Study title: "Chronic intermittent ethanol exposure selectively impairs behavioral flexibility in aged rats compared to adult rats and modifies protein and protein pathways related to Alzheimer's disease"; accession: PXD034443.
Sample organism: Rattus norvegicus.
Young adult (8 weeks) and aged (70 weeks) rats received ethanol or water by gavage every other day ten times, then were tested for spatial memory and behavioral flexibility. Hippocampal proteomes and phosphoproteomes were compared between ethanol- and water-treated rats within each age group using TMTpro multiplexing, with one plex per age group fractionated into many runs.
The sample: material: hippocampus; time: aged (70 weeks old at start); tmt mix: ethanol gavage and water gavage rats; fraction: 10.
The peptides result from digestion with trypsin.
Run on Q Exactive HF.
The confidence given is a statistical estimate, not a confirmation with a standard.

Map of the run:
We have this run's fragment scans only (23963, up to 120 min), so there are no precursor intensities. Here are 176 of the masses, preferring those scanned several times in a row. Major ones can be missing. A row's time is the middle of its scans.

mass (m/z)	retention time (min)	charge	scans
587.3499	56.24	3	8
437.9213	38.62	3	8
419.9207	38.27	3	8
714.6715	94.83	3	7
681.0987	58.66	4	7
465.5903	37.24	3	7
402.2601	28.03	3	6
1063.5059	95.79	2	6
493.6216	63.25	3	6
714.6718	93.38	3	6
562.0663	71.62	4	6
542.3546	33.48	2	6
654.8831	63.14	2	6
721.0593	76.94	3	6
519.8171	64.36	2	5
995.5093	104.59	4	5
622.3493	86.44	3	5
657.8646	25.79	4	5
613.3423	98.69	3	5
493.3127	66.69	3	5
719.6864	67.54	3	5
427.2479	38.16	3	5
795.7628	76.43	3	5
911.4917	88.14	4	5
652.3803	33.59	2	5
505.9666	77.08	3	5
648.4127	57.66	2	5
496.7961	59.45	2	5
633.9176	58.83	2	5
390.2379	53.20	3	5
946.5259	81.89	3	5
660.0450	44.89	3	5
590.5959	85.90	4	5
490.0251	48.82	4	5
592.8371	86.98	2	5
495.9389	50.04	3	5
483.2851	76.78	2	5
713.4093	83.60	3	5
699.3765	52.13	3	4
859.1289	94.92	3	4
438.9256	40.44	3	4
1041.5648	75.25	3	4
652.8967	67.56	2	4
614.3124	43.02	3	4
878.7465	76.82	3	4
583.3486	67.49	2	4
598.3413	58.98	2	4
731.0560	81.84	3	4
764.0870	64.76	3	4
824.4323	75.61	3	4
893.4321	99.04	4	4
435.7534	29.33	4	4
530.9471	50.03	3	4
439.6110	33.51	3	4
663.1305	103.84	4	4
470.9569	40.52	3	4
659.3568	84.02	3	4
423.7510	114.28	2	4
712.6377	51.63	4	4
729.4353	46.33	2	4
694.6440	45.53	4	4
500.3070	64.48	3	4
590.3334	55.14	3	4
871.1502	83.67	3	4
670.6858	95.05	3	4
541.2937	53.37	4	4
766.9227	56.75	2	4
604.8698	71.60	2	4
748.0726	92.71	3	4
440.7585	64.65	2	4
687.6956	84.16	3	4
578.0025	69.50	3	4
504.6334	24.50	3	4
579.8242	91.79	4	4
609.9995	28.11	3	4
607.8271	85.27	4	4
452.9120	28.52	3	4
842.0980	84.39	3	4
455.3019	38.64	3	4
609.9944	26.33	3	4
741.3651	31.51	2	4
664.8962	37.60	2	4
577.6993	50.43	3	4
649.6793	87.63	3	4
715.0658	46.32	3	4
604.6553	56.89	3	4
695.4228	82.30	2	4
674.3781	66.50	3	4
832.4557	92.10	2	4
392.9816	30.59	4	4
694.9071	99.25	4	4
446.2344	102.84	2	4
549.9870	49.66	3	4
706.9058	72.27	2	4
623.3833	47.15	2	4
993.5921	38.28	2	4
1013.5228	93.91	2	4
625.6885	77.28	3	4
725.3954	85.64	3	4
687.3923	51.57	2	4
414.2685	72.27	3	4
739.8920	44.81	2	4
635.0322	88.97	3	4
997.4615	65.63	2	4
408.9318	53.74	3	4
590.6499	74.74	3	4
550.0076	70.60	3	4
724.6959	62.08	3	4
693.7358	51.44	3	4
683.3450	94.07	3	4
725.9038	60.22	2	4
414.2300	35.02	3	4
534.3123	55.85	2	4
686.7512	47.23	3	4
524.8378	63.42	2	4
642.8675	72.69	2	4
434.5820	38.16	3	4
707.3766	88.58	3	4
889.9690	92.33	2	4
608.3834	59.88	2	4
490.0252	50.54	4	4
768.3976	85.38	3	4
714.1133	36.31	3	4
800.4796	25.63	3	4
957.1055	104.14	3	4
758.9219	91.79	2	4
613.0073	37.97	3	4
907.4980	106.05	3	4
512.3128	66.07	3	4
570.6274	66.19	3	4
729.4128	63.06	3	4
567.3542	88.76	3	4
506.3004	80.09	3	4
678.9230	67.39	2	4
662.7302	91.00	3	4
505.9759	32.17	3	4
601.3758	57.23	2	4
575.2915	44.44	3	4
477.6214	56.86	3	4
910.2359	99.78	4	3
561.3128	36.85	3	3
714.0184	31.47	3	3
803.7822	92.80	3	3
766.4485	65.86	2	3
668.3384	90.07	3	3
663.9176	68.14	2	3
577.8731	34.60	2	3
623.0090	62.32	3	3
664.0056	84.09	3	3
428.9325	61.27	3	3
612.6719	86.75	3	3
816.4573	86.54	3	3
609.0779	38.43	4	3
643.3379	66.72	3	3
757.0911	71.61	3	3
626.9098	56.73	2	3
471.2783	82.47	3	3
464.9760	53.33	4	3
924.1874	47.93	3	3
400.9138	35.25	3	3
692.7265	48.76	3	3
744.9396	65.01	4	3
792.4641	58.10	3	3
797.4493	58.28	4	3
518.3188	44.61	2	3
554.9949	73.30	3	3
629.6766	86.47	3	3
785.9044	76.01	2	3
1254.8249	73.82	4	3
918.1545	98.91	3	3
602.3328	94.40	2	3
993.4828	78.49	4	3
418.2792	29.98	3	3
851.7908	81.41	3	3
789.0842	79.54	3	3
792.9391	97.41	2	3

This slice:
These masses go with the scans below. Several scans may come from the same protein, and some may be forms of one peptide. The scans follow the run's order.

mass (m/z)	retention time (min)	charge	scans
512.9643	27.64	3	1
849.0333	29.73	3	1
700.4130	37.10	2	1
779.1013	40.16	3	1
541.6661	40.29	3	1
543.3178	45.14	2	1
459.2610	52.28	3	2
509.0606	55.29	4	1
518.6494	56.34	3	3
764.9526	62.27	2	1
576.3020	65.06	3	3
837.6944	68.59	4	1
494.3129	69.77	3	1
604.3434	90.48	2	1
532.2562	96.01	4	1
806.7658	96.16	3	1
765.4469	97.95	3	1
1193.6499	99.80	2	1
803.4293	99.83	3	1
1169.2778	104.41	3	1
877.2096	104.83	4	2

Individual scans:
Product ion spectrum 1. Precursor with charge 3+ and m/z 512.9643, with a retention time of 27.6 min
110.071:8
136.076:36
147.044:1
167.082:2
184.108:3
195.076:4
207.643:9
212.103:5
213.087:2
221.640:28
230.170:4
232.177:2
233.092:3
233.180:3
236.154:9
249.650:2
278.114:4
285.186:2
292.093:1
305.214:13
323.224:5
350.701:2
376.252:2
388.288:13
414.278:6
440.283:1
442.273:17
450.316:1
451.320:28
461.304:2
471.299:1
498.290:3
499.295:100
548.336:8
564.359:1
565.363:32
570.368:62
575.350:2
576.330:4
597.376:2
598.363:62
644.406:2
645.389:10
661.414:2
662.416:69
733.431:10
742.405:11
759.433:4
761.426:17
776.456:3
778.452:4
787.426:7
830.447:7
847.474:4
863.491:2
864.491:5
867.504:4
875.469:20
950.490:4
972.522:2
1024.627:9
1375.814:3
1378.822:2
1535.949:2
Proposed peptides:
1. (tmtpro)-HGVYNPNK(tmtpro), 0.99
From: Malate dehydrogenase, mitochondrial (Mdh2, P04636)
Matched peaks: 110.071 = imm H; 136.076 = imm Y; 184.108 = int(NP-CO); 212.103 = int(NP); 221.640 = b1^2; 278.114 = int(YN); 305.214 = intact tag; 414.278 = a1; 442.273 = b1; 451.320 = y1; 471.299 = a2; 499.295 = b2; 548.336 = y2-NH3; 565.363 = y2; 570.368 = a3; 598.363 = b3; 644.406 = y3-H2O; 645.389 = y3-NH3; 662.416 = y3; 733.431 = a4; 759.433 = y4-NH3; 761.426 = b4; 776.456 = y4; 847.474 = a5; 875.469 = b5; 972.522 = b6

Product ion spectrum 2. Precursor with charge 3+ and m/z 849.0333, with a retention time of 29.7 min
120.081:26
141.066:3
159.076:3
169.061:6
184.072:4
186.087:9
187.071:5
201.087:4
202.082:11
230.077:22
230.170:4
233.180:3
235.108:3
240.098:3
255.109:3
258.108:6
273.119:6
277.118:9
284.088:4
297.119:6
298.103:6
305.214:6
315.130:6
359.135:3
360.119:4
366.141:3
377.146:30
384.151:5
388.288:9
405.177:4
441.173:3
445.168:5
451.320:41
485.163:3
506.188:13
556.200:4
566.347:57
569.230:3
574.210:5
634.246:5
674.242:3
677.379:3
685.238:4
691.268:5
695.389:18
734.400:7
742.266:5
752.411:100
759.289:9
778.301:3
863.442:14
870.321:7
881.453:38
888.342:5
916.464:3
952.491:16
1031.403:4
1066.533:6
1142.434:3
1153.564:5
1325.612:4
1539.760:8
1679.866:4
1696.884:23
Proposed peptides:
1. NDFEQGSQGQEGDSNAEGEDK(tmtpro), 0.99
From: SPARC-like protein 1 (Sparcl1, P24054)
Matched peaks: 120.081 = imm F; 159.076 = int(EG-CO); 169.061 = int(EG-H2O); 186.087 = int(QG); 187.071 = int(EG); 201.087 = int(AE); 202.082 = a2; 230.077 = b2; 240.098 = int(EQ-H2O); 255.109 = int(QGS-H2O); 258.108 = int(EQ); 273.119 = int(QGS); 277.118 = int(FE); 297.119 = int(EQG-H2O); 305.214 = intact tag; 315.130 = int(EQG); 359.135 = b3-H2O; 360.119 = b3-NH3; 377.146 = b3; 405.177 = int(FEQ); 451.320 = y1; 506.188 = b4; 566.347 = y2; 634.246 = b5; 674.242 = b6-NH3; 677.379 = y3-H2O; 691.268 = b6; 695.389 = y3; 734.400 = y4-H2O; 752.411 = y4; 778.301 = b7; 863.442 = y5-H2O; 881.453 = y5; 888.342 = b8-H2O; 952.491 = y6; 1066.533 = y7; 1153.564 = y8; 1325.612 = y10

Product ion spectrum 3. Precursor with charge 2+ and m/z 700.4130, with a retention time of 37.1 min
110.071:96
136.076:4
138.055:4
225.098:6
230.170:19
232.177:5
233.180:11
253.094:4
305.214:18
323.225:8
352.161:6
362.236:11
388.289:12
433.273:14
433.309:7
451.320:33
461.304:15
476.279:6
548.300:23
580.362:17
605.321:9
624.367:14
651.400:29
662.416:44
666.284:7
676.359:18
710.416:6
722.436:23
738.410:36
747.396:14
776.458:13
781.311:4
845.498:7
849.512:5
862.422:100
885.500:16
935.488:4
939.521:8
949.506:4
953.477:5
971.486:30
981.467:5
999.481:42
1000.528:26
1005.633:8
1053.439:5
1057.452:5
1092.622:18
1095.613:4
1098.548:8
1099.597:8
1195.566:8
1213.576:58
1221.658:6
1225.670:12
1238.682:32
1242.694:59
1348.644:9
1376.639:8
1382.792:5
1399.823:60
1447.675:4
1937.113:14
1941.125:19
Relative to scan 1, the neutral mass is about 137.06 Da lighter. Shared peaks include scan 1's y1, y3 and y4. Shifted by that mass: that scan's b2 to 362.236 (b1 here), b3 to 461.304 (b2 here), b4 to 624.367 (b3 here), b5 to 738.410 (b4 here).
Proposed peptides:
1. (tmtpro)-GVYNPNK(tmtpro), 0.95
From: Malate dehydrogenase, mitochondrial (Mdh2, P04636)
Matched peaks: 136.076 = imm Y; 305.214 = intact tag; 362.236 = b1; 433.309 = a2; 451.320 = y1; 461.304 = b2; 624.367 = b3; 662.416 = y3; 710.416 = a4; 738.410 = b4; 776.458 = y4; 939.521 = y5; 949.506 = b6; 1399.823 = parent

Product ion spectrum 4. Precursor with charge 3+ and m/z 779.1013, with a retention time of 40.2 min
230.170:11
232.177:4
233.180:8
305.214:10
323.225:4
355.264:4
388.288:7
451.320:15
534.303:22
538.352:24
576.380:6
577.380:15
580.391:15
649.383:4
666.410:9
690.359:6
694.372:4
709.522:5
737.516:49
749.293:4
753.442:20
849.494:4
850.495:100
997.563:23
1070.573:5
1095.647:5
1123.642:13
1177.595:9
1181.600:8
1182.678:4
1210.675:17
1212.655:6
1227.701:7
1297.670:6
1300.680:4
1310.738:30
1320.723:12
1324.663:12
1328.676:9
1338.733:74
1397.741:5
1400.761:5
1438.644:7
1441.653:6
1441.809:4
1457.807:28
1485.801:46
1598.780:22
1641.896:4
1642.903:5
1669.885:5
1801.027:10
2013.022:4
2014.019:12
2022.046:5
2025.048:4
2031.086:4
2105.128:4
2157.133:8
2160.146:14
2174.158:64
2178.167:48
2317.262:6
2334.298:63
Proposed peptides:
1. (tmtpro)-K(tmtpro)PC(cam)ESQFPSQSK(tmtpro), 0.99
From: Microtubule-actin crosslinking factor 1 (Macf1, M9MMM9)
Matched peaks: 305.214 = intact tag; 451.320 = y1; 538.352 = y2; 649.383 = y3-NH3; 666.410 = y3; 709.522 = a1; 737.516 = b1; 749.293 = int(PC(cam)ESQF); 753.442 = y4; 850.495 = y5; 997.563 = y6; 1095.647 = a4; 1123.642 = b4; 1182.678 = a5; 1210.675 = b5; 1212.655 = y8; 1310.738 = a6; 1320.723 = b6-H2O; 1324.663 = y9-NH3; 1338.733 = b6; 1457.807 = a7; 1485.801 = b7; 1598.780 = y11; 1641.896 = a9; 1642.903 = a9+i; 1669.885 = b9

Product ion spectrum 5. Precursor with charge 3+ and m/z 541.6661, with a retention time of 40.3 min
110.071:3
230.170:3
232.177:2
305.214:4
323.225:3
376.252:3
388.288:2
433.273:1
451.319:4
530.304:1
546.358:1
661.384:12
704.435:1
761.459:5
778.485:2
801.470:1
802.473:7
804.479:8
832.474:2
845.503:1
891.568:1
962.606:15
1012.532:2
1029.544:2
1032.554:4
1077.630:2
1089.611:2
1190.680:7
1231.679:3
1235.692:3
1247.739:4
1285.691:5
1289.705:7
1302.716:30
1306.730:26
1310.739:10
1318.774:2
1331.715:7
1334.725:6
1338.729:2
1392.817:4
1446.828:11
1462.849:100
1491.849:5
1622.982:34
Proposed peptides:
1. (tmtpro)-AGLDAIGNRK(tmtpro), 0.90
From: SPARC-like protein 1 (Sparcl1, P24054)
Matched peaks: 305.214 = intact tag; 376.252 = b1; 433.273 = b2; 451.319 = y1; 546.358 = b3; 661.384 = b4; 704.435 = y3-NH3; 761.459 = y4-NH3; 778.485 = y4; 845.503 = b6; 891.568 = y5; 962.606 = y6; 1077.630 = y7; 1247.739 = y9; 1622.982 = parent

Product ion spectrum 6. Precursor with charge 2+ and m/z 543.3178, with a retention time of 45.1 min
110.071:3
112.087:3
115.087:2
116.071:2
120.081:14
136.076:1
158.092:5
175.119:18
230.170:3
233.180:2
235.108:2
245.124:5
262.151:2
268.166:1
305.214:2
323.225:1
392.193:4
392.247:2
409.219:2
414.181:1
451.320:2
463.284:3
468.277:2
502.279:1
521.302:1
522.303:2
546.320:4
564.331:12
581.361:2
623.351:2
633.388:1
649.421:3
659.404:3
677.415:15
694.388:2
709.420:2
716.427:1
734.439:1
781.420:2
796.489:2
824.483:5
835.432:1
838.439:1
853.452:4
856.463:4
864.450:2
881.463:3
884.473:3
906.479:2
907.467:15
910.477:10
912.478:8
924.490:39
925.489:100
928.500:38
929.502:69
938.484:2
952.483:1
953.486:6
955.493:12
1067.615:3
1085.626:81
Proposed peptides:
1. (tmtpro)-SATLFSR, 0.99
From: ATP-citrate synthase (Acly, P16638)
Matched peaks: 112.087 = imm R-NH3; 120.081 = imm F; 158.092 = y1-NH3; 175.119 = y1; 245.124 = y2-NH3; 262.151 = y2; 305.214 = intact tag; 392.193 = y3-NH3; 392.247 = b1; 409.219 = y3; 463.284 = b2; 522.303 = y4; 546.320 = b3-H2O; 564.331 = b3; 623.351 = y5; 649.421 = a4; 659.404 = b4-H2O; 677.415 = b4; 694.388 = y6; 796.489 = a5; 824.483 = b5; 1085.626 = parent

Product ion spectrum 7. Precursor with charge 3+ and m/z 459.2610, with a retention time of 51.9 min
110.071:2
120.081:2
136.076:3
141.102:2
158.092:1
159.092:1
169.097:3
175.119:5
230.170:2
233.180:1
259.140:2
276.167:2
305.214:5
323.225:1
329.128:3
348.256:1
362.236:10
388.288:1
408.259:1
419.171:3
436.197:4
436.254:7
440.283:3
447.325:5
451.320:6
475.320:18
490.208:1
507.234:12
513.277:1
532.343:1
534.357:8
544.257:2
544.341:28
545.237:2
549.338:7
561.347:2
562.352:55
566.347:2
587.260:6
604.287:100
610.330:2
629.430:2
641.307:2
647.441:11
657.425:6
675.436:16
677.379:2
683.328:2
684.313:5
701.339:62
Proposed peptides:
1. (tmtpro)-GLSLPPAC(cam)TR, 0.99
From: Creatine kinase U-type, mitochondrial (Ckmt1, P25809)
Matched peaks: 141.102 = int(PA-CO); 158.092 = y1-NH3; 169.097 = int(PA); 175.119 = y1; 259.140 = y2-NH3; 276.167 = y2; 305.214 = intact tag; 329.128 = int(PAC(cam)); 362.236 = b1; 419.171 = y3-NH3; 436.197 = y3; 447.325 = a2; 475.320 = b2; 490.208 = y4-NH3; 507.234 = y4; 534.357 = a3; 544.341 = b3-H2O; 562.352 = b3; 587.260 = y5-NH3; 604.287 = y5; 647.441 = a4; 657.425 = b4-H2O; 675.436 = b4; 683.328 = y6-H2O; 684.313 = y6-NH3; 701.339 = y6

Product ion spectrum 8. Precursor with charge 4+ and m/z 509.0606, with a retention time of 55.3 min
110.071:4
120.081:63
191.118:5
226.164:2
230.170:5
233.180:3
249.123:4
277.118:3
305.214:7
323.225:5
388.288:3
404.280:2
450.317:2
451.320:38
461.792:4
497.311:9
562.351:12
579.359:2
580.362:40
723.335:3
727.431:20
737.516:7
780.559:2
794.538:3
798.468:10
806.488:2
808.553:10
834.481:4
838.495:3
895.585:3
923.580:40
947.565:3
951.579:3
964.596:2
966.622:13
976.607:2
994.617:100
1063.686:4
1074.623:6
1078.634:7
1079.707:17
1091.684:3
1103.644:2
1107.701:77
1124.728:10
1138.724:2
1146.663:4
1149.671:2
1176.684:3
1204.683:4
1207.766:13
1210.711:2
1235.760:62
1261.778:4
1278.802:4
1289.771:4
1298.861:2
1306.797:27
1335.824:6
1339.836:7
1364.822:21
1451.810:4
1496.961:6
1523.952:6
Proposed peptides:
1. (tmtpro)-K(tmtpro)GEALQAFEK(tmtpro), 0.99
From: Microtubule-associated protein 9 (Map9, D3ZAG3)
Matched peaks: 120.081 = imm F; 226.164 = y1^2; 249.123 = int(FE-CO); 277.118 = int(FE); 305.214 = intact tag; 451.320 = y1; 562.351 = y2-H2O; 580.362 = y2; 727.431 = y3; 737.516 = b1; 794.538 = b2; 798.468 = y4; 895.585 = a3; 923.580 = b3; 966.622 = a4; 976.607 = b4-H2O; 994.617 = b4; 1079.707 = a5; 1107.701 = b5; 1207.766 = a6; 1235.760 = b6; 1278.802 = a7; 1289.771 = b7-NH3; 1306.797 = b7

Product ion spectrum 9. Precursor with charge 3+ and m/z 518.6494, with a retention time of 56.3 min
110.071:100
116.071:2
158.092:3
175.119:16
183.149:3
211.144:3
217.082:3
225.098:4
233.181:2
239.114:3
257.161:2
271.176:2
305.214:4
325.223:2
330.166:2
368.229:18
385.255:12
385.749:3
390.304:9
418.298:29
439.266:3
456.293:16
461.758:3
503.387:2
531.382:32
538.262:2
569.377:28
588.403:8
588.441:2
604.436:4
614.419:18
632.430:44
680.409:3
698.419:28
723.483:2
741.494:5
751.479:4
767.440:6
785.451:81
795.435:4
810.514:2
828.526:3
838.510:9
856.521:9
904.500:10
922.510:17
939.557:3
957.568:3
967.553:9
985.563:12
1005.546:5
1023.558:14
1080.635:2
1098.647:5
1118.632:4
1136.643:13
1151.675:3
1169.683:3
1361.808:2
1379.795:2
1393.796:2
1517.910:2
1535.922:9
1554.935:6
Proposed peptides:
1. (tmtpro)-ILTHSELAPLR, 0.99
From: SPARC-like protein 1 (Sparcl1, P24054)
Matched peaks: 110.071 = imm H; 158.092 = y1-NH3; 175.119 = y1; 183.149 = int(PL-CO); 211.144 = int(PL); 217.082 = int(SE); 225.098 = int(HS); 239.114 = int(TH); 271.176 = y2-NH3; 305.214 = intact tag; 330.166 = int(SEL); 368.229 = y3-NH3; 385.255 = y3; 390.304 = a1; 418.298 = b1; 439.266 = y4-NH3; 456.293 = y4; 461.758 = y8^2; 503.387 = a2; 531.382 = b2; 569.377 = y5; 604.436 = a3; 614.419 = b3-H2O; 632.430 = b3; 680.409 = y6-H2O; 698.419 = y6; 751.479 = b4-H2O; 767.440 = y7-H2O; 785.451 = y7; 828.526 = a5; 838.510 = b5-H2O; 856.521 = b5; 904.500 = y8-H2O; 922.510 = y8; 957.568 = a6; 967.553 = b6-H2O; 985.563 = b6; 1005.546 = y9-H2O; 1023.558 = y9; 1080.635 = b7-H2O; 1098.647 = b7; 1118.632 = y10-H2O; 1136.643 = y10; 1151.675 = b8-H2O; 1169.683 = b8; 1361.808 = b10-H2O

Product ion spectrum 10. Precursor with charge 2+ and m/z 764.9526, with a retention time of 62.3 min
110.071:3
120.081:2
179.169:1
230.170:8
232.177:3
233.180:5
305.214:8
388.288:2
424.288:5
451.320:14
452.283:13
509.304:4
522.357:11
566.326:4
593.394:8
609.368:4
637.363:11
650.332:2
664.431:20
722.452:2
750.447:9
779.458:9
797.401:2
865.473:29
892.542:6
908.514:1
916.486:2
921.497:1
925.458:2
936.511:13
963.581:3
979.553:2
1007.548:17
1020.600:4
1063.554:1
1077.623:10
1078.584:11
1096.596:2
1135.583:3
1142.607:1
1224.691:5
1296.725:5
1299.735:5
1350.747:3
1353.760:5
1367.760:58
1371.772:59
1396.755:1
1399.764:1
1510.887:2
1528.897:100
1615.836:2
Proposed peptides:
1. (tmtpro)-FGGALDAAAK(tmtpro), 0.99
From: ATP-citrate synthase (Acly, P16638)
Matched peaks: 120.081 = imm F; 305.214 = intact tag; 424.288 = a1; 451.320 = y1; 452.283 = b1; 509.304 = b2; 522.357 = y2; 566.326 = b3; 593.394 = y3; 609.368 = a4; 637.363 = b4; 664.431 = y4; 722.452 = a5; 750.447 = b5; 779.458 = y5; 865.473 = b6; 892.542 = y6; 908.514 = a7; 936.511 = b7; 963.581 = y7; 979.553 = a8; 1007.548 = b8; 1020.600 = y8; 1077.623 = y9; 1078.584 = b9; 1528.897 = parent

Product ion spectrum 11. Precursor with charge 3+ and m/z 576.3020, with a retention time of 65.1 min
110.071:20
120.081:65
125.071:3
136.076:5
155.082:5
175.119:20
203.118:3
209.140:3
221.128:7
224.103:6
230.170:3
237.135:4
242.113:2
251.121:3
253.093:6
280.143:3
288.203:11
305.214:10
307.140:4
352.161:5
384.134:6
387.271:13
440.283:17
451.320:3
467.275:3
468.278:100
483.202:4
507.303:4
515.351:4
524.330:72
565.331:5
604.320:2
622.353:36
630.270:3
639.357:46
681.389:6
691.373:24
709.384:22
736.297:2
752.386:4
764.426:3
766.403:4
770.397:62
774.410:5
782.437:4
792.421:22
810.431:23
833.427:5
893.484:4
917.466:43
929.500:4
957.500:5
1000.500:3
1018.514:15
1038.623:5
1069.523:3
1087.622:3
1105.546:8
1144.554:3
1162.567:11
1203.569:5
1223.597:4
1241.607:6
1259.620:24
Proposed peptides:
1. (tmtpro)-YPGSTFMDHVLR, 0.99
From: ATP-citrate synthase (Acly, P16638)
Matched peaks: 110.071 = imm H; 120.081 = imm F; 136.076 = imm Y; 155.082 = int(PG); 175.119 = y1; 209.140 = int(HV-CO); 224.103 = int(PGS-H2O); 237.135 = int(HV); 242.113 = int(PGS); 253.093 = int(DH); 288.203 = y2; 305.214 = intact tag; 352.161 = int(DHV); 384.134 = int(MDH); 387.271 = y3; 440.283 = a1; 468.278 = b1; 483.202 = int(MDHV); 507.303 = y4-NH3; 524.330 = y4; 565.331 = b2; 622.353 = b3; 639.357 = y5; 681.389 = a4; 691.373 = b4-H2O; 709.384 = b4; 752.386 = y6-H2O; 770.397 = y6; 782.437 = a5; 792.421 = b5-H2O; 810.431 = b5; 917.466 = y7; 929.500 = a6; 957.500 = b6; 1000.500 = y8-H2O; 1018.514 = y8; 1105.546 = y9; 1144.554 = y10-H2O; 1162.567 = y10; 1203.569 = b8; 1241.607 = y11-H2O; 1259.620 = y11

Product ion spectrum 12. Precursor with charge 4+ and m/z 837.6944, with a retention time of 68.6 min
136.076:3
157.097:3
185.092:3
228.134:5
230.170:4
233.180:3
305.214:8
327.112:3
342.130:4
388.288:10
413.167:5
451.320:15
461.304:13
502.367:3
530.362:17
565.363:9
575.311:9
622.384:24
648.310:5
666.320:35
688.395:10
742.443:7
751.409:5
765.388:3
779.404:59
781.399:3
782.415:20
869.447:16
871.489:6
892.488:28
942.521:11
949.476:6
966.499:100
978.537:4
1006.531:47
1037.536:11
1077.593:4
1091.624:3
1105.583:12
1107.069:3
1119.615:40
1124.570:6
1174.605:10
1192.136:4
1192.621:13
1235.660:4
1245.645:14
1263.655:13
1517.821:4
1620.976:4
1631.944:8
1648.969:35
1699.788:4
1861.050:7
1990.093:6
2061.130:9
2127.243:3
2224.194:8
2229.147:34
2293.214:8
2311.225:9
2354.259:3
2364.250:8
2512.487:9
Proposed peptides:
1. (tmtpro)-GGSC(cam)LLNIPK(tmtpro)PDEAYSAPSC(cam)GNK(tmtpro), 0.99
From: ADAM metallopeptidase domain 9 (Adam9, A0ABK0LPS1)
Matched peaks: 136.076 = imm Y; 157.097 = int(PS-CO); 185.092 = int(PS); 228.134 = int(LN); 305.214 = intact tag; 342.130 = int(PDE); 413.167 = int(PDEA); 451.320 = y1; 502.367 = int(PK(tmtpro)-CO); 530.362 = int(PK(tmtpro)); 565.363 = y2; 622.384 = y3; 648.310 = b4-H2O; 666.320 = b4; 742.443 = int(PK(tmtpro)PD); 751.409 = a5; 765.388 = y4-NH3; 779.404 = b5; 782.415 = y4; 869.447 = y5; 871.489 = int(PK(tmtpro)PDE); 892.488 = b6; 942.521 = int(PK(tmtpro)PDEA); 949.476 = y6-NH3; 966.499 = y6; 978.537 = a7; 1006.531 = b7; 1037.536 = y7; 1091.624 = a8; 1119.615 = b8; 1124.570 = y8; 1620.976 = a10; 1631.944 = b10-NH3; 1648.969 = b10; 1699.788 = y13; 1861.050 = b12; 1990.093 = b13; 2061.130 = b14; 2224.194 = b15; 2229.147 = y15; 2293.214 = b16-H2O; 2311.225 = b16; 2364.250 = b17-H2O

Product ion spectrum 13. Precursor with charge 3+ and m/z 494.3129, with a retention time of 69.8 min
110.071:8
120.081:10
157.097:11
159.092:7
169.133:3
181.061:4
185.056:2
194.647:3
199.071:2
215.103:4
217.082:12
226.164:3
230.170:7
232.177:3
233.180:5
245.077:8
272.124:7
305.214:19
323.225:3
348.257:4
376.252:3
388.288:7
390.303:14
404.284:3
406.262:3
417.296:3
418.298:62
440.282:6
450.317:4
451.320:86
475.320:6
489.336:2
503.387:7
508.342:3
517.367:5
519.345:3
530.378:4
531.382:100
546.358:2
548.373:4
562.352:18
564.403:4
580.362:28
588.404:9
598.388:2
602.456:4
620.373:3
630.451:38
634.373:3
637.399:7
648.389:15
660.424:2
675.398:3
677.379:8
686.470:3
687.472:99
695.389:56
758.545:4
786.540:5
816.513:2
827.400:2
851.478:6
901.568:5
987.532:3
Proposed peptides:
1. (tmtpro)-LLVGVDEK(tmtpro), 0.99
From: ATP-citrate synthase (Acly, P16638)
Matched peaks: 157.097 = int(VG); 215.103 = int(VD); 217.082 = int(DE-CO); 226.164 = y1^2; 245.077 = int(DE); 272.124 = int(GVD); 305.214 = intact tag; 390.303 = a1; 418.298 = b1; 451.320 = y1; 503.387 = a2; 531.382 = b2; 562.352 = y2-H2O; 580.362 = y2; 602.456 = a3; 630.451 = b3; 677.379 = y3-H2O; 687.472 = b4; 695.389 = y3; 758.545 = a5; 786.540 = b5; 851.478 = y5; 901.568 = b6

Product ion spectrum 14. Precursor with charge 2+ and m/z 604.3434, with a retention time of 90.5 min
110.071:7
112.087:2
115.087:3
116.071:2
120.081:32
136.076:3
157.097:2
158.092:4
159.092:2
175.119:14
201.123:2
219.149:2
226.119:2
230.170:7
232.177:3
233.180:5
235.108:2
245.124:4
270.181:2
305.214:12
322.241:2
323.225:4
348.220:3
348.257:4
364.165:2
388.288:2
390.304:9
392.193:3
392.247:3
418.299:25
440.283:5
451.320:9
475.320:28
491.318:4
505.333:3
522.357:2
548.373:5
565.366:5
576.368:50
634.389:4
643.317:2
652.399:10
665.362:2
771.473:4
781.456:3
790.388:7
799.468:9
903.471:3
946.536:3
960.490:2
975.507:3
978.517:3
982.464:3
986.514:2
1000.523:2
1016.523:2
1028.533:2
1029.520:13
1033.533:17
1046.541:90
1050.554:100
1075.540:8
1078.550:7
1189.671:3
Proposed peptides:
1. (tmtpro)-LFSFFSR, 0.99
From: RILP-like protein 1 (Rilpl1, D3ZUQ0)
Matched peaks: 112.087 = imm R-NH3; 120.081 = imm F; 158.092 = y1-NH3; 175.119 = y1; 245.124 = y2-NH3; 305.214 = intact tag; 390.304 = a1; 392.193 = y3-NH3; 418.299 = b1; 565.366 = b2; 634.389 = b3-H2O; 643.317 = y5; 652.399 = b3; 771.473 = a4; 781.456 = b4-H2O; 790.388 = y6; 799.468 = b4; 946.536 = b5

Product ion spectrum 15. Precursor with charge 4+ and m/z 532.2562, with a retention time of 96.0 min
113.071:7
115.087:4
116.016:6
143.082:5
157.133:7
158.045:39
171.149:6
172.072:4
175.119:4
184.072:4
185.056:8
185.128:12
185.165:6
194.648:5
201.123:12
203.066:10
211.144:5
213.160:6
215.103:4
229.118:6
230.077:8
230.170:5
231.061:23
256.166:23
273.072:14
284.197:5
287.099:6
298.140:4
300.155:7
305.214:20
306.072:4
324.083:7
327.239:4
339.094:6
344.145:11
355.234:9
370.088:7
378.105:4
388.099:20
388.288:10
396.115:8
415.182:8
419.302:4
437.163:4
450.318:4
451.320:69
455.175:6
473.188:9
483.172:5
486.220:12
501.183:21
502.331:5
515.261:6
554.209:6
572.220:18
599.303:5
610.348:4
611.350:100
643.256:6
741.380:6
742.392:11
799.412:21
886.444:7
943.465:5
Proposed peptides:
1. (ac)-DDDIAALVVDNGSGMC(cam)K(tmtpro), 0.99
From: Actin, cytoplasmic 1 (Actb, P60711)
Matched peaks: 115.087 = int(AA-CO); 143.082 = int(AA); 157.133 = int(IA-CO); 158.045 = b1; 172.072 = int(NG); 185.128 = int(IA); 185.165 = int(LV-CO); 201.123 = int(DI-CO); 203.066 = int(DD-CO); 213.160 = int(LV); 215.103 = int(VD); 229.118 = int(DI); 230.077 = int(DN); 231.061 = int(DD); 256.166 = int(IAA); 273.072 = b2; 284.197 = int(ALV); 287.099 = int(DNG); 300.155 = int(DIA); 305.214 = intact tag; 344.145 = int(DDI); 355.234 = int(AALV); 370.088 = b3-H2O; 388.099 = b3; 415.182 = int(DDIA); 451.320 = y1; 473.188 = a4; 483.172 = b4-H2O; 501.183 = b4; 554.209 = b5-H2O; 572.220 = b5; 611.350 = y2; 643.256 = b6; 742.392 = y3; 799.412 = y4; 886.444 = y5; 943.465 = y6

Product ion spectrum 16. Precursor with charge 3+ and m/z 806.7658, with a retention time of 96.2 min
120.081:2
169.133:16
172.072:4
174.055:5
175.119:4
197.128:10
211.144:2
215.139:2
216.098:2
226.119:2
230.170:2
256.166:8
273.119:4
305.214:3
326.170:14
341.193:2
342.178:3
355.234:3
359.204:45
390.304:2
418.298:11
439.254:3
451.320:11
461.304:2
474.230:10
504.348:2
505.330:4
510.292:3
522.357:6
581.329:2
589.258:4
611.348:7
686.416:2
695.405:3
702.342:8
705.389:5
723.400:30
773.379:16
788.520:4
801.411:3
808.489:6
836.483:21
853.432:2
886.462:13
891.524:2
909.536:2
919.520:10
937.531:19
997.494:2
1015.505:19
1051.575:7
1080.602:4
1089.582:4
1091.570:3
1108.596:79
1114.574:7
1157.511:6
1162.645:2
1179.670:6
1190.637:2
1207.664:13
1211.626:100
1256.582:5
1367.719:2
Proposed peptides:
1. (tmtpro)-ISW(diox)LTNGVPVEIALDDPSR, 0.90
From: Neuronal cell adhesion molecule (Nrcam, P97686)
Matched peaks: 169.133 = int(VP-CO); 172.072 = int(NG); 175.119 = y1; 197.128 = int(VP); 215.139 = int(LT); 216.098 = int(TN); 273.119 = int(TNG); 305.214 = intact tag; 326.170 = int(PVE); 341.193 = y3-H2O; 342.178 = y3-NH3; 359.204 = y3; 390.304 = a1; 418.298 = b1; 439.254 = int(PVEI); 474.230 = y4; 505.330 = b2; 510.292 = int(PVEIA); 589.258 = y5; 695.405 = a3; 702.342 = y6; 705.389 = b3-H2O; 723.400 = b3; 773.379 = y7; 808.489 = a4; 836.483 = b4; 886.462 = y8; 909.536 = a5; 919.520 = b5-H2O; 937.531 = b5; 997.494 = y9-H2O; 1015.505 = y9; 1051.575 = b6; 1080.602 = a7; 1091.570 = b7-NH3; 1108.596 = b7; 1114.574 = y10; 1179.670 = a8; 1190.637 = b8-NH3; 1207.664 = b8; 1211.626 = y11; 1367.719 = y13

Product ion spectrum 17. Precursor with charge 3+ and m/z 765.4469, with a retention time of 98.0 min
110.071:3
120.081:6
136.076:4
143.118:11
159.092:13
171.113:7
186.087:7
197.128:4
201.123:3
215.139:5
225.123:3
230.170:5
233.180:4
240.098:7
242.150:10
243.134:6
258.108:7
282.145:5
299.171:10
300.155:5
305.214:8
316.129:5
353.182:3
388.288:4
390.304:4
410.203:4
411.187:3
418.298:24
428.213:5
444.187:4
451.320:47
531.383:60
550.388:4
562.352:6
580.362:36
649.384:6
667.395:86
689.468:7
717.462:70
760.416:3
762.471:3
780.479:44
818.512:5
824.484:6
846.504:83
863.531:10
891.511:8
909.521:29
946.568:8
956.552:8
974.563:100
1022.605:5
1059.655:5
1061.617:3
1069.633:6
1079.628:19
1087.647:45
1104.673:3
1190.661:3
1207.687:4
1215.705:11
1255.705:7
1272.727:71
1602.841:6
Proposed peptides:
1. (tmtpro)-LLWEQLQGLELSEK(tmtpro), 0.99
From: a variant or close relative of GRIP1-associated protein 1 (Gripap1, Q9JHZ4)
Matched peaks: 143.118 = int(GL-CO); 159.092 = imm W; 171.113 = int(GL); 186.087 = int(QG); 201.123 = int(LS); 215.139 = int(LE-CO); 225.123 = int(LE-H2O); 240.098 = int(EQ-H2O); 242.150 = int(QL); 243.134 = int(LE); 258.108 = int(EQ); 282.145 = int(GLE-H2O); 299.171 = int(LQG); 300.155 = int(GLE); 305.214 = intact tag; 316.129 = int(WE); 390.304 = a1; 418.298 = b1; 428.213 = int(QGLE); 444.187 = int(WEQ); 451.320 = y1; 531.383 = b2; 562.352 = y2-H2O; 580.362 = y2; 649.384 = y3-H2O; 667.395 = y3; 689.468 = a3; 717.462 = b3; 762.471 = y4-H2O; 780.479 = y4; 818.512 = a4; 846.504 = b4; 891.511 = y5-H2O; 909.521 = y5; 946.568 = a5; 956.552 = b5-H2O; 974.563 = b5; 1022.605 = y6; 1059.655 = a6; 1061.617 = y7-H2O; 1069.633 = b6-H2O; 1079.628 = y7; 1087.647 = b6; 1190.661 = y8-NH3; 1207.687 = y8; 1215.705 = b7; 1255.705 = b8-NH3; 1272.727 = b8

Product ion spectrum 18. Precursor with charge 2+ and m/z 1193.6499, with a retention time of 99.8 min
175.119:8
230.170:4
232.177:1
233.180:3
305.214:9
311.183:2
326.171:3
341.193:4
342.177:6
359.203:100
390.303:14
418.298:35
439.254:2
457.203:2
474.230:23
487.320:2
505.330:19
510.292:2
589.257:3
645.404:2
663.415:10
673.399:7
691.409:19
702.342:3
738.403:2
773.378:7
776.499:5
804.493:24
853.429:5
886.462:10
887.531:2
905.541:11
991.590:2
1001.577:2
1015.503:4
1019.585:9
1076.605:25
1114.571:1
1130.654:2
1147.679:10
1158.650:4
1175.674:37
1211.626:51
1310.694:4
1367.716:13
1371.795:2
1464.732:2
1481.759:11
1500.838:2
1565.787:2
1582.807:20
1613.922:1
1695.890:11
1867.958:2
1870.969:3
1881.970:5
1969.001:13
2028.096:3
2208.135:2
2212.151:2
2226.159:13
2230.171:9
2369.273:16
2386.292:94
Relative to scan 16, this peptide measures about 31.99 Da lighter. Recurring here: scan 16's y5, y6, y7, y8, y9, y10, y11 and y13. Moved by the same mass: scan 16's b3 to 691.409, b4 to 804.493, b5 to 905.541, b6 to 1019.585, b7 to 1076.605.
Proposed peptides:
1. (tmtpro)-ISWLTNGVPVEIALDDPSR, 0.99
From: Neuronal cell adhesion molecule (Nrcam, P97686)
Matched peaks: 175.119 = y1; 305.214 = intact tag; 326.171 = int(PVE); 341.193 = y3-H2O; 342.177 = y3-NH3; 359.203 = y3; 390.303 = a1; 418.298 = b1; 439.254 = int(PVEI); 457.203 = y4-NH3; 474.230 = y4; 487.320 = b2-H2O; 505.330 = b2; 510.292 = int(PVEIA); 589.257 = y5; 663.415 = a3; 673.399 = b3-H2O; 691.409 = b3; 702.342 = y6; 773.378 = y7; 776.499 = a4; 804.493 = b4; 886.462 = y8; 887.531 = b5-H2O; 905.541 = b5; 991.590 = a6; 1001.577 = b6-H2O; 1015.503 = y9; 1019.585 = b6; 1076.605 = b7; 1114.571 = y10; 1147.679 = a8; 1158.650 = b8-NH3; 1175.674 = b8; 1211.626 = y11; 1310.694 = y12; 1367.716 = y13; 1371.795 = b10; 1464.732 = y14-NH3; 1481.759 = y14; 1500.838 = b11; 1565.787 = y15-NH3; 1582.807 = y15; 1613.922 = b12; 1695.890 = y16; 1881.970 = y17; 1969.001 = y18; 2028.096 = b16; 2386.292 = parent

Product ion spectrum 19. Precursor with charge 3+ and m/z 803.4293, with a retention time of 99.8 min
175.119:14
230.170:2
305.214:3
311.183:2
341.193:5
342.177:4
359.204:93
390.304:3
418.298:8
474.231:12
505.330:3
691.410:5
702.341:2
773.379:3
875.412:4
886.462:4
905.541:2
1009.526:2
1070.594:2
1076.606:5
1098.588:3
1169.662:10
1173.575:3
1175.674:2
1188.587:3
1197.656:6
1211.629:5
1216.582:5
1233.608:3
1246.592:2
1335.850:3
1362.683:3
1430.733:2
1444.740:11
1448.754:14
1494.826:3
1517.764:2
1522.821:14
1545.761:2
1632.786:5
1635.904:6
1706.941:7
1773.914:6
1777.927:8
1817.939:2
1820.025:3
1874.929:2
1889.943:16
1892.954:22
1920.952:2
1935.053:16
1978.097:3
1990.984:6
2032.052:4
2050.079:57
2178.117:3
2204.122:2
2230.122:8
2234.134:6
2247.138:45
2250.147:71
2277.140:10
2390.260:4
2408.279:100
Against scan 18, the neutral mass is about 21.98 Da heavier. Recurring here: scan 18's b7, b8, y1, y3, y4, y6, y7 and y8. Shifted by that mass: that scan's b11 to 1522.821, b12 to 1635.904, b16 to 2050.079, y11 to 1233.608, y18 to 1990.984.
Proposed peptides:
1. (tmtpro)-ISWLTNGVPVEIALDDPSR plus a sodium ion in place of a proton (+21.982 Da), site not determined, 0.90
From: Neuronal cell adhesion molecule (Nrcam, P97686)
Matched peaks: 175.119 = y1; 305.214 = intact tag; 341.193 = y3-H2O; 342.177 = y3-NH3; 359.204 = y3; 390.304 = a1; 418.298 = b1; 474.231 = y4; 505.330 = b2; 691.410 = b3; 702.341 = y6; 773.379 = y7; 886.462 = y8; 905.541 = b5; 1076.606 = b7; 1175.674 = b8; 1216.582 = y11-NH3; 1233.608 = y11; 1494.826 = a11; 1522.821 = b11; 1635.904 = b12; 1706.941 = b13; 1820.025 = b14; 1935.053 = b15; 1990.984 = y18; 2032.052 = b16-H2O; 2050.079 = b16; 2408.279 = parent

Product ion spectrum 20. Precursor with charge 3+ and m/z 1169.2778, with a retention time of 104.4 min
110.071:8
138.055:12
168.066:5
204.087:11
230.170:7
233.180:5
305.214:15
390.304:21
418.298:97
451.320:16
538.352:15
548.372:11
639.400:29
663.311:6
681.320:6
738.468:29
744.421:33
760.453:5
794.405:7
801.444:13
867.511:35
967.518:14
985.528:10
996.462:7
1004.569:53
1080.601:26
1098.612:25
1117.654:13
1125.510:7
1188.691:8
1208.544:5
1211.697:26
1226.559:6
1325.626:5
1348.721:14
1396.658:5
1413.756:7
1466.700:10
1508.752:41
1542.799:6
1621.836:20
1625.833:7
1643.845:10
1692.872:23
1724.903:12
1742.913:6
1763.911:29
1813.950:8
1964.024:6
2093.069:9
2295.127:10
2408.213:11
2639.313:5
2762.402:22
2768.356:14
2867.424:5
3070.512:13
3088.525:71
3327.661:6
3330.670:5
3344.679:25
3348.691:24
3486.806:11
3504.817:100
Proposed peptides:
1. (tmtpro)-LPGGN(deam)GPSILSDETVAAIC(cam)C(cam)ALHEVTSK(tmtpro), 0.95
From: Plakophilin 4 (Pkp4, F1M2K6)
Matched peaks: 110.071 = imm H; 305.214 = intact tag; 390.304 = a1; 418.298 = b1; 451.320 = y1; 538.352 = y2; 639.400 = y3; 738.468 = y4; 744.421 = b5; 801.444 = b6; 867.511 = y5; 967.518 = b8-H2O; 985.528 = b8; 1004.569 = y6; 1080.601 = b9-H2O; 1098.612 = b9; 1117.654 = y7; 1188.691 = y8; 1211.697 = b10; 1348.721 = y9; 1413.756 = b12; 1508.752 = y10; 1542.799 = b13; 1621.836 = y11; 1625.833 = b14-H2O; 1643.845 = b14; 1692.872 = y12; 1724.903 = b15-H2O; 1742.913 = b15; 1763.911 = y13; 1813.950 = b16; 1964.024 = y15; 2093.069 = y16; 2295.127 = y18; 2408.213 = y19; 2639.313 = b23; 2762.402 = y23; 2768.356 = b24; 2867.424 = b25; 3070.512 = y27-H2O; 3088.525 = y27

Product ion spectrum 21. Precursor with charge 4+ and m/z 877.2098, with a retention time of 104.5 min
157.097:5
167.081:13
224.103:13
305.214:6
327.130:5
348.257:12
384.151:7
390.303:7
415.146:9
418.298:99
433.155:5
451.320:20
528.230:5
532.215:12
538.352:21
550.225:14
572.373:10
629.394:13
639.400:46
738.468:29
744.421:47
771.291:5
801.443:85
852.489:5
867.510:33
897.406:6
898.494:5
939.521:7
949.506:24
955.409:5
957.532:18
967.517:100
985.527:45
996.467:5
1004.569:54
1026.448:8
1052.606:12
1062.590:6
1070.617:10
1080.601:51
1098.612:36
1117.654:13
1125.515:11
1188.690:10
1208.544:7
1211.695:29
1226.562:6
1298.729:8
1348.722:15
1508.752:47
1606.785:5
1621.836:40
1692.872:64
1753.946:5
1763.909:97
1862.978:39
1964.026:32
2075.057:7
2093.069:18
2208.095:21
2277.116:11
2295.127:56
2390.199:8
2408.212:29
The same neutral mass as scan 20, at another charge and at about the same time. Recurring here: scan 20's y10, y11, y12, y13, y15, y16, y18 and y19.
Proposed peptides:
1. (tmtpro)-LPGGN(deam)GPSILSDETVAAIC(cam)C(cam)ALHEVTSK(tmtpro), 0.99
From: Plakophilin 4 (Pkp4, F1M2K6)
Matched peaks: 305.214 = intact tag; 327.130 = int(PGGN(deam)); 384.151 = int(PGGN(deam)G); 390.303 = a1; 418.298 = b1; 433.155 = int(SDET); 451.320 = y1; 538.352 = y2; 572.373 = b3; 629.394 = b4; 639.400 = y3; 738.468 = y4; 744.421 = b5; 801.443 = b6; 867.510 = y5; 898.494 = b7; 957.532 = a8; 967.517 = b8-H2O; 985.527 = b8; 1004.569 = y6; 1070.617 = a9; 1080.601 = b9-H2O; 1098.612 = b9; 1117.654 = y7; 1188.690 = y8; 1211.695 = b10; 1298.729 = b11; 1348.722 = y9; 1508.752 = y10; 1621.836 = y11; 1692.872 = y12; 1763.909 = y13; 1862.978 = y14; 1964.026 = y15; 2075.057 = y16-H2O; 2093.069 = y16; 2208.095 = y17; 2277.116 = y18-H2O; 2295.127 = y18; 2390.199 = y19-H2O; 2408.212 = y19

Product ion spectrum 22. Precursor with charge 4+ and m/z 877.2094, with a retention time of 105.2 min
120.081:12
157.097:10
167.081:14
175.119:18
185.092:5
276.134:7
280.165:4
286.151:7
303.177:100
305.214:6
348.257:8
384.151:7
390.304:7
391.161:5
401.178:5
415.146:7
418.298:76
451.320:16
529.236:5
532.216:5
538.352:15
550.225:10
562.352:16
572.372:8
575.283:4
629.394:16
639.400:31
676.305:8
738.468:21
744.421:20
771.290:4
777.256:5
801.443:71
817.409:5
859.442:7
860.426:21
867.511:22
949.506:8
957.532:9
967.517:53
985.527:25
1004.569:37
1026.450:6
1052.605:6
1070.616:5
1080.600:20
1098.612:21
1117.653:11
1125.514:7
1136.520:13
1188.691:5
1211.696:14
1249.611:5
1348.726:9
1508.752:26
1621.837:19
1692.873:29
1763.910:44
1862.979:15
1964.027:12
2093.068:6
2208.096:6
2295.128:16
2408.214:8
Same precursor as scan 21. The peaks in common include that scan's y12, y13, y14, y15, y16, y17, y18 and y19.
Proposed peptides:
1. (tmtpro)-LPGGN(deam)GPSILSDETVAAIC(cam)C(cam)ALHEVTSK(tmtpro), 0.99
From: Plakophilin 4 (Pkp4, F1M2K6)
Matched peaks: 157.097 = int(PS-CO); 167.081 = int(PS-H2O); 185.092 = int(PS); 305.214 = intact tag; 384.151 = int(PGGN(deam)G); 390.304 = a1; 418.298 = b1; 451.320 = y1; 538.352 = y2; 572.372 = b3; 629.394 = b4; 639.400 = y3; 738.468 = y4; 744.421 = b5; 801.443 = b6; 867.511 = y5; 957.532 = a8; 967.517 = b8-H2O; 985.527 = b8; 1004.569 = y6; 1070.616 = a9; 1080.600 = b9-H2O; 1098.612 = b9; 1117.653 = y7; 1188.691 = y8; 1211.696 = b10; 1348.726 = y9; 1508.752 = y10; 1621.837 = y11; 1692.873 = y12; 1763.910 = y13; 1862.979 = y14; 1964.027 = y15; 2093.068 = y16; 2208.096 = y17; 2295.128 = y18; 2408.214 = y19

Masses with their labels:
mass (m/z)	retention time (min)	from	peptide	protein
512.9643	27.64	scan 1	(tmtpro)-HGVYNPNK(tmtpro)	Mdh2
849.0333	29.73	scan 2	NDFEQGSQGQEGDSNAEGEDK(tmtpro)	Sparcl1
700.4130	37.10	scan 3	(tmtpro)-GVYNPNK(tmtpro)	Mdh2
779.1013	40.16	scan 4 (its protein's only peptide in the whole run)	(tmtpro)-K(tmtpro)PC(cam)ESQFPSQSK(tmtpro)	Macf1 (rests on one peptide)
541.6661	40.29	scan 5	(tmtpro)-AGLDAIGNRK(tmtpro)	Sparcl1
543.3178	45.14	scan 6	(tmtpro)-SATLFSR	Acly
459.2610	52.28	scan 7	(tmtpro)-GLSLPPAC(cam)TR	Ckmt1
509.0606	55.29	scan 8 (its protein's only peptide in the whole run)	(tmtpro)-K(tmtpro)GEALQAFEK(tmtpro)	Map9 (rests on one peptide)
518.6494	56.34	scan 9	(tmtpro)-ILTHSELAPLR	Sparcl1
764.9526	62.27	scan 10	(tmtpro)-FGGALDAAAK(tmtpro)	Acly
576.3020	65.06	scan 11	(tmtpro)-YPGSTFMDHVLR	Acly
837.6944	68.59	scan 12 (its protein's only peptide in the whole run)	(tmtpro)-GGSC(cam)LLNIPK(tmtpro)PDEAYSAPSC(cam)GNK(tmtpro)	Adam9 (rests on one peptide)
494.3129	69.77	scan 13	(tmtpro)-LLVGVDEK(tmtpro)	Acly
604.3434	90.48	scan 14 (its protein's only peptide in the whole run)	(tmtpro)-LFSFFSR	Rilpl1 (rests on one peptide)
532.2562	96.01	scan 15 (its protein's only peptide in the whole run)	(ac)-DDDIAALVVDNGSGMC(cam)K(tmtpro)	Actb (rests on one peptide)
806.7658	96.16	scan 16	(tmtpro)-ISW(diox)LTNGVPVEIALDDPSR	Nrcam
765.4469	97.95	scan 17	(tmtpro)-LLWEQLQGLELSEK(tmtpro)	a variant or close relative of Gripap1
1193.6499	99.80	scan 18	(tmtpro)-ISWLTNGVPVEIALDDPSR	Nrcam
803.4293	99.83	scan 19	(tmtpro)-ISWLTNGVPVEIALDDPSR and a sodium ion in place of a proton (+21.982 Da), position not fixed by the fragments	Nrcam
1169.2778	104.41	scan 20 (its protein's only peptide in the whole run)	(tmtpro)-LPGGN(deam)GPSILSDETVAAIC(cam)C(cam)ALHEVTSK(tmtpro)	Pkp4 (rests on one peptide)
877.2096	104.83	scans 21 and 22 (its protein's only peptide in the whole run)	(tmtpro)-LPGGN(deam)GPSILSDETVAAIC(cam)C(cam)ALHEVTSK(tmtpro)	Pkp4 (rests on one peptide)

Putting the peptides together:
- Scans 1 and 3: 2 peptides of Malate dehydrogenase, mitochondrial (Mdh2, P04636). These scans cover residues 158-165 of its 338 residues.
- Scans 2, 5 and 9: 3 peptides of SPARC-like protein 1 (Sparcl1, P24054). These scans cover residues 246-266, 286-295 and 577-587 of its 634 residues.
- Scans 6, 10, 11 and 13: 4 peptides of ATP-citrate synthase (Acly, P16638). These scans cover residues 152-159, 488-494, 691-702 and 934-943 of its 1100 residues.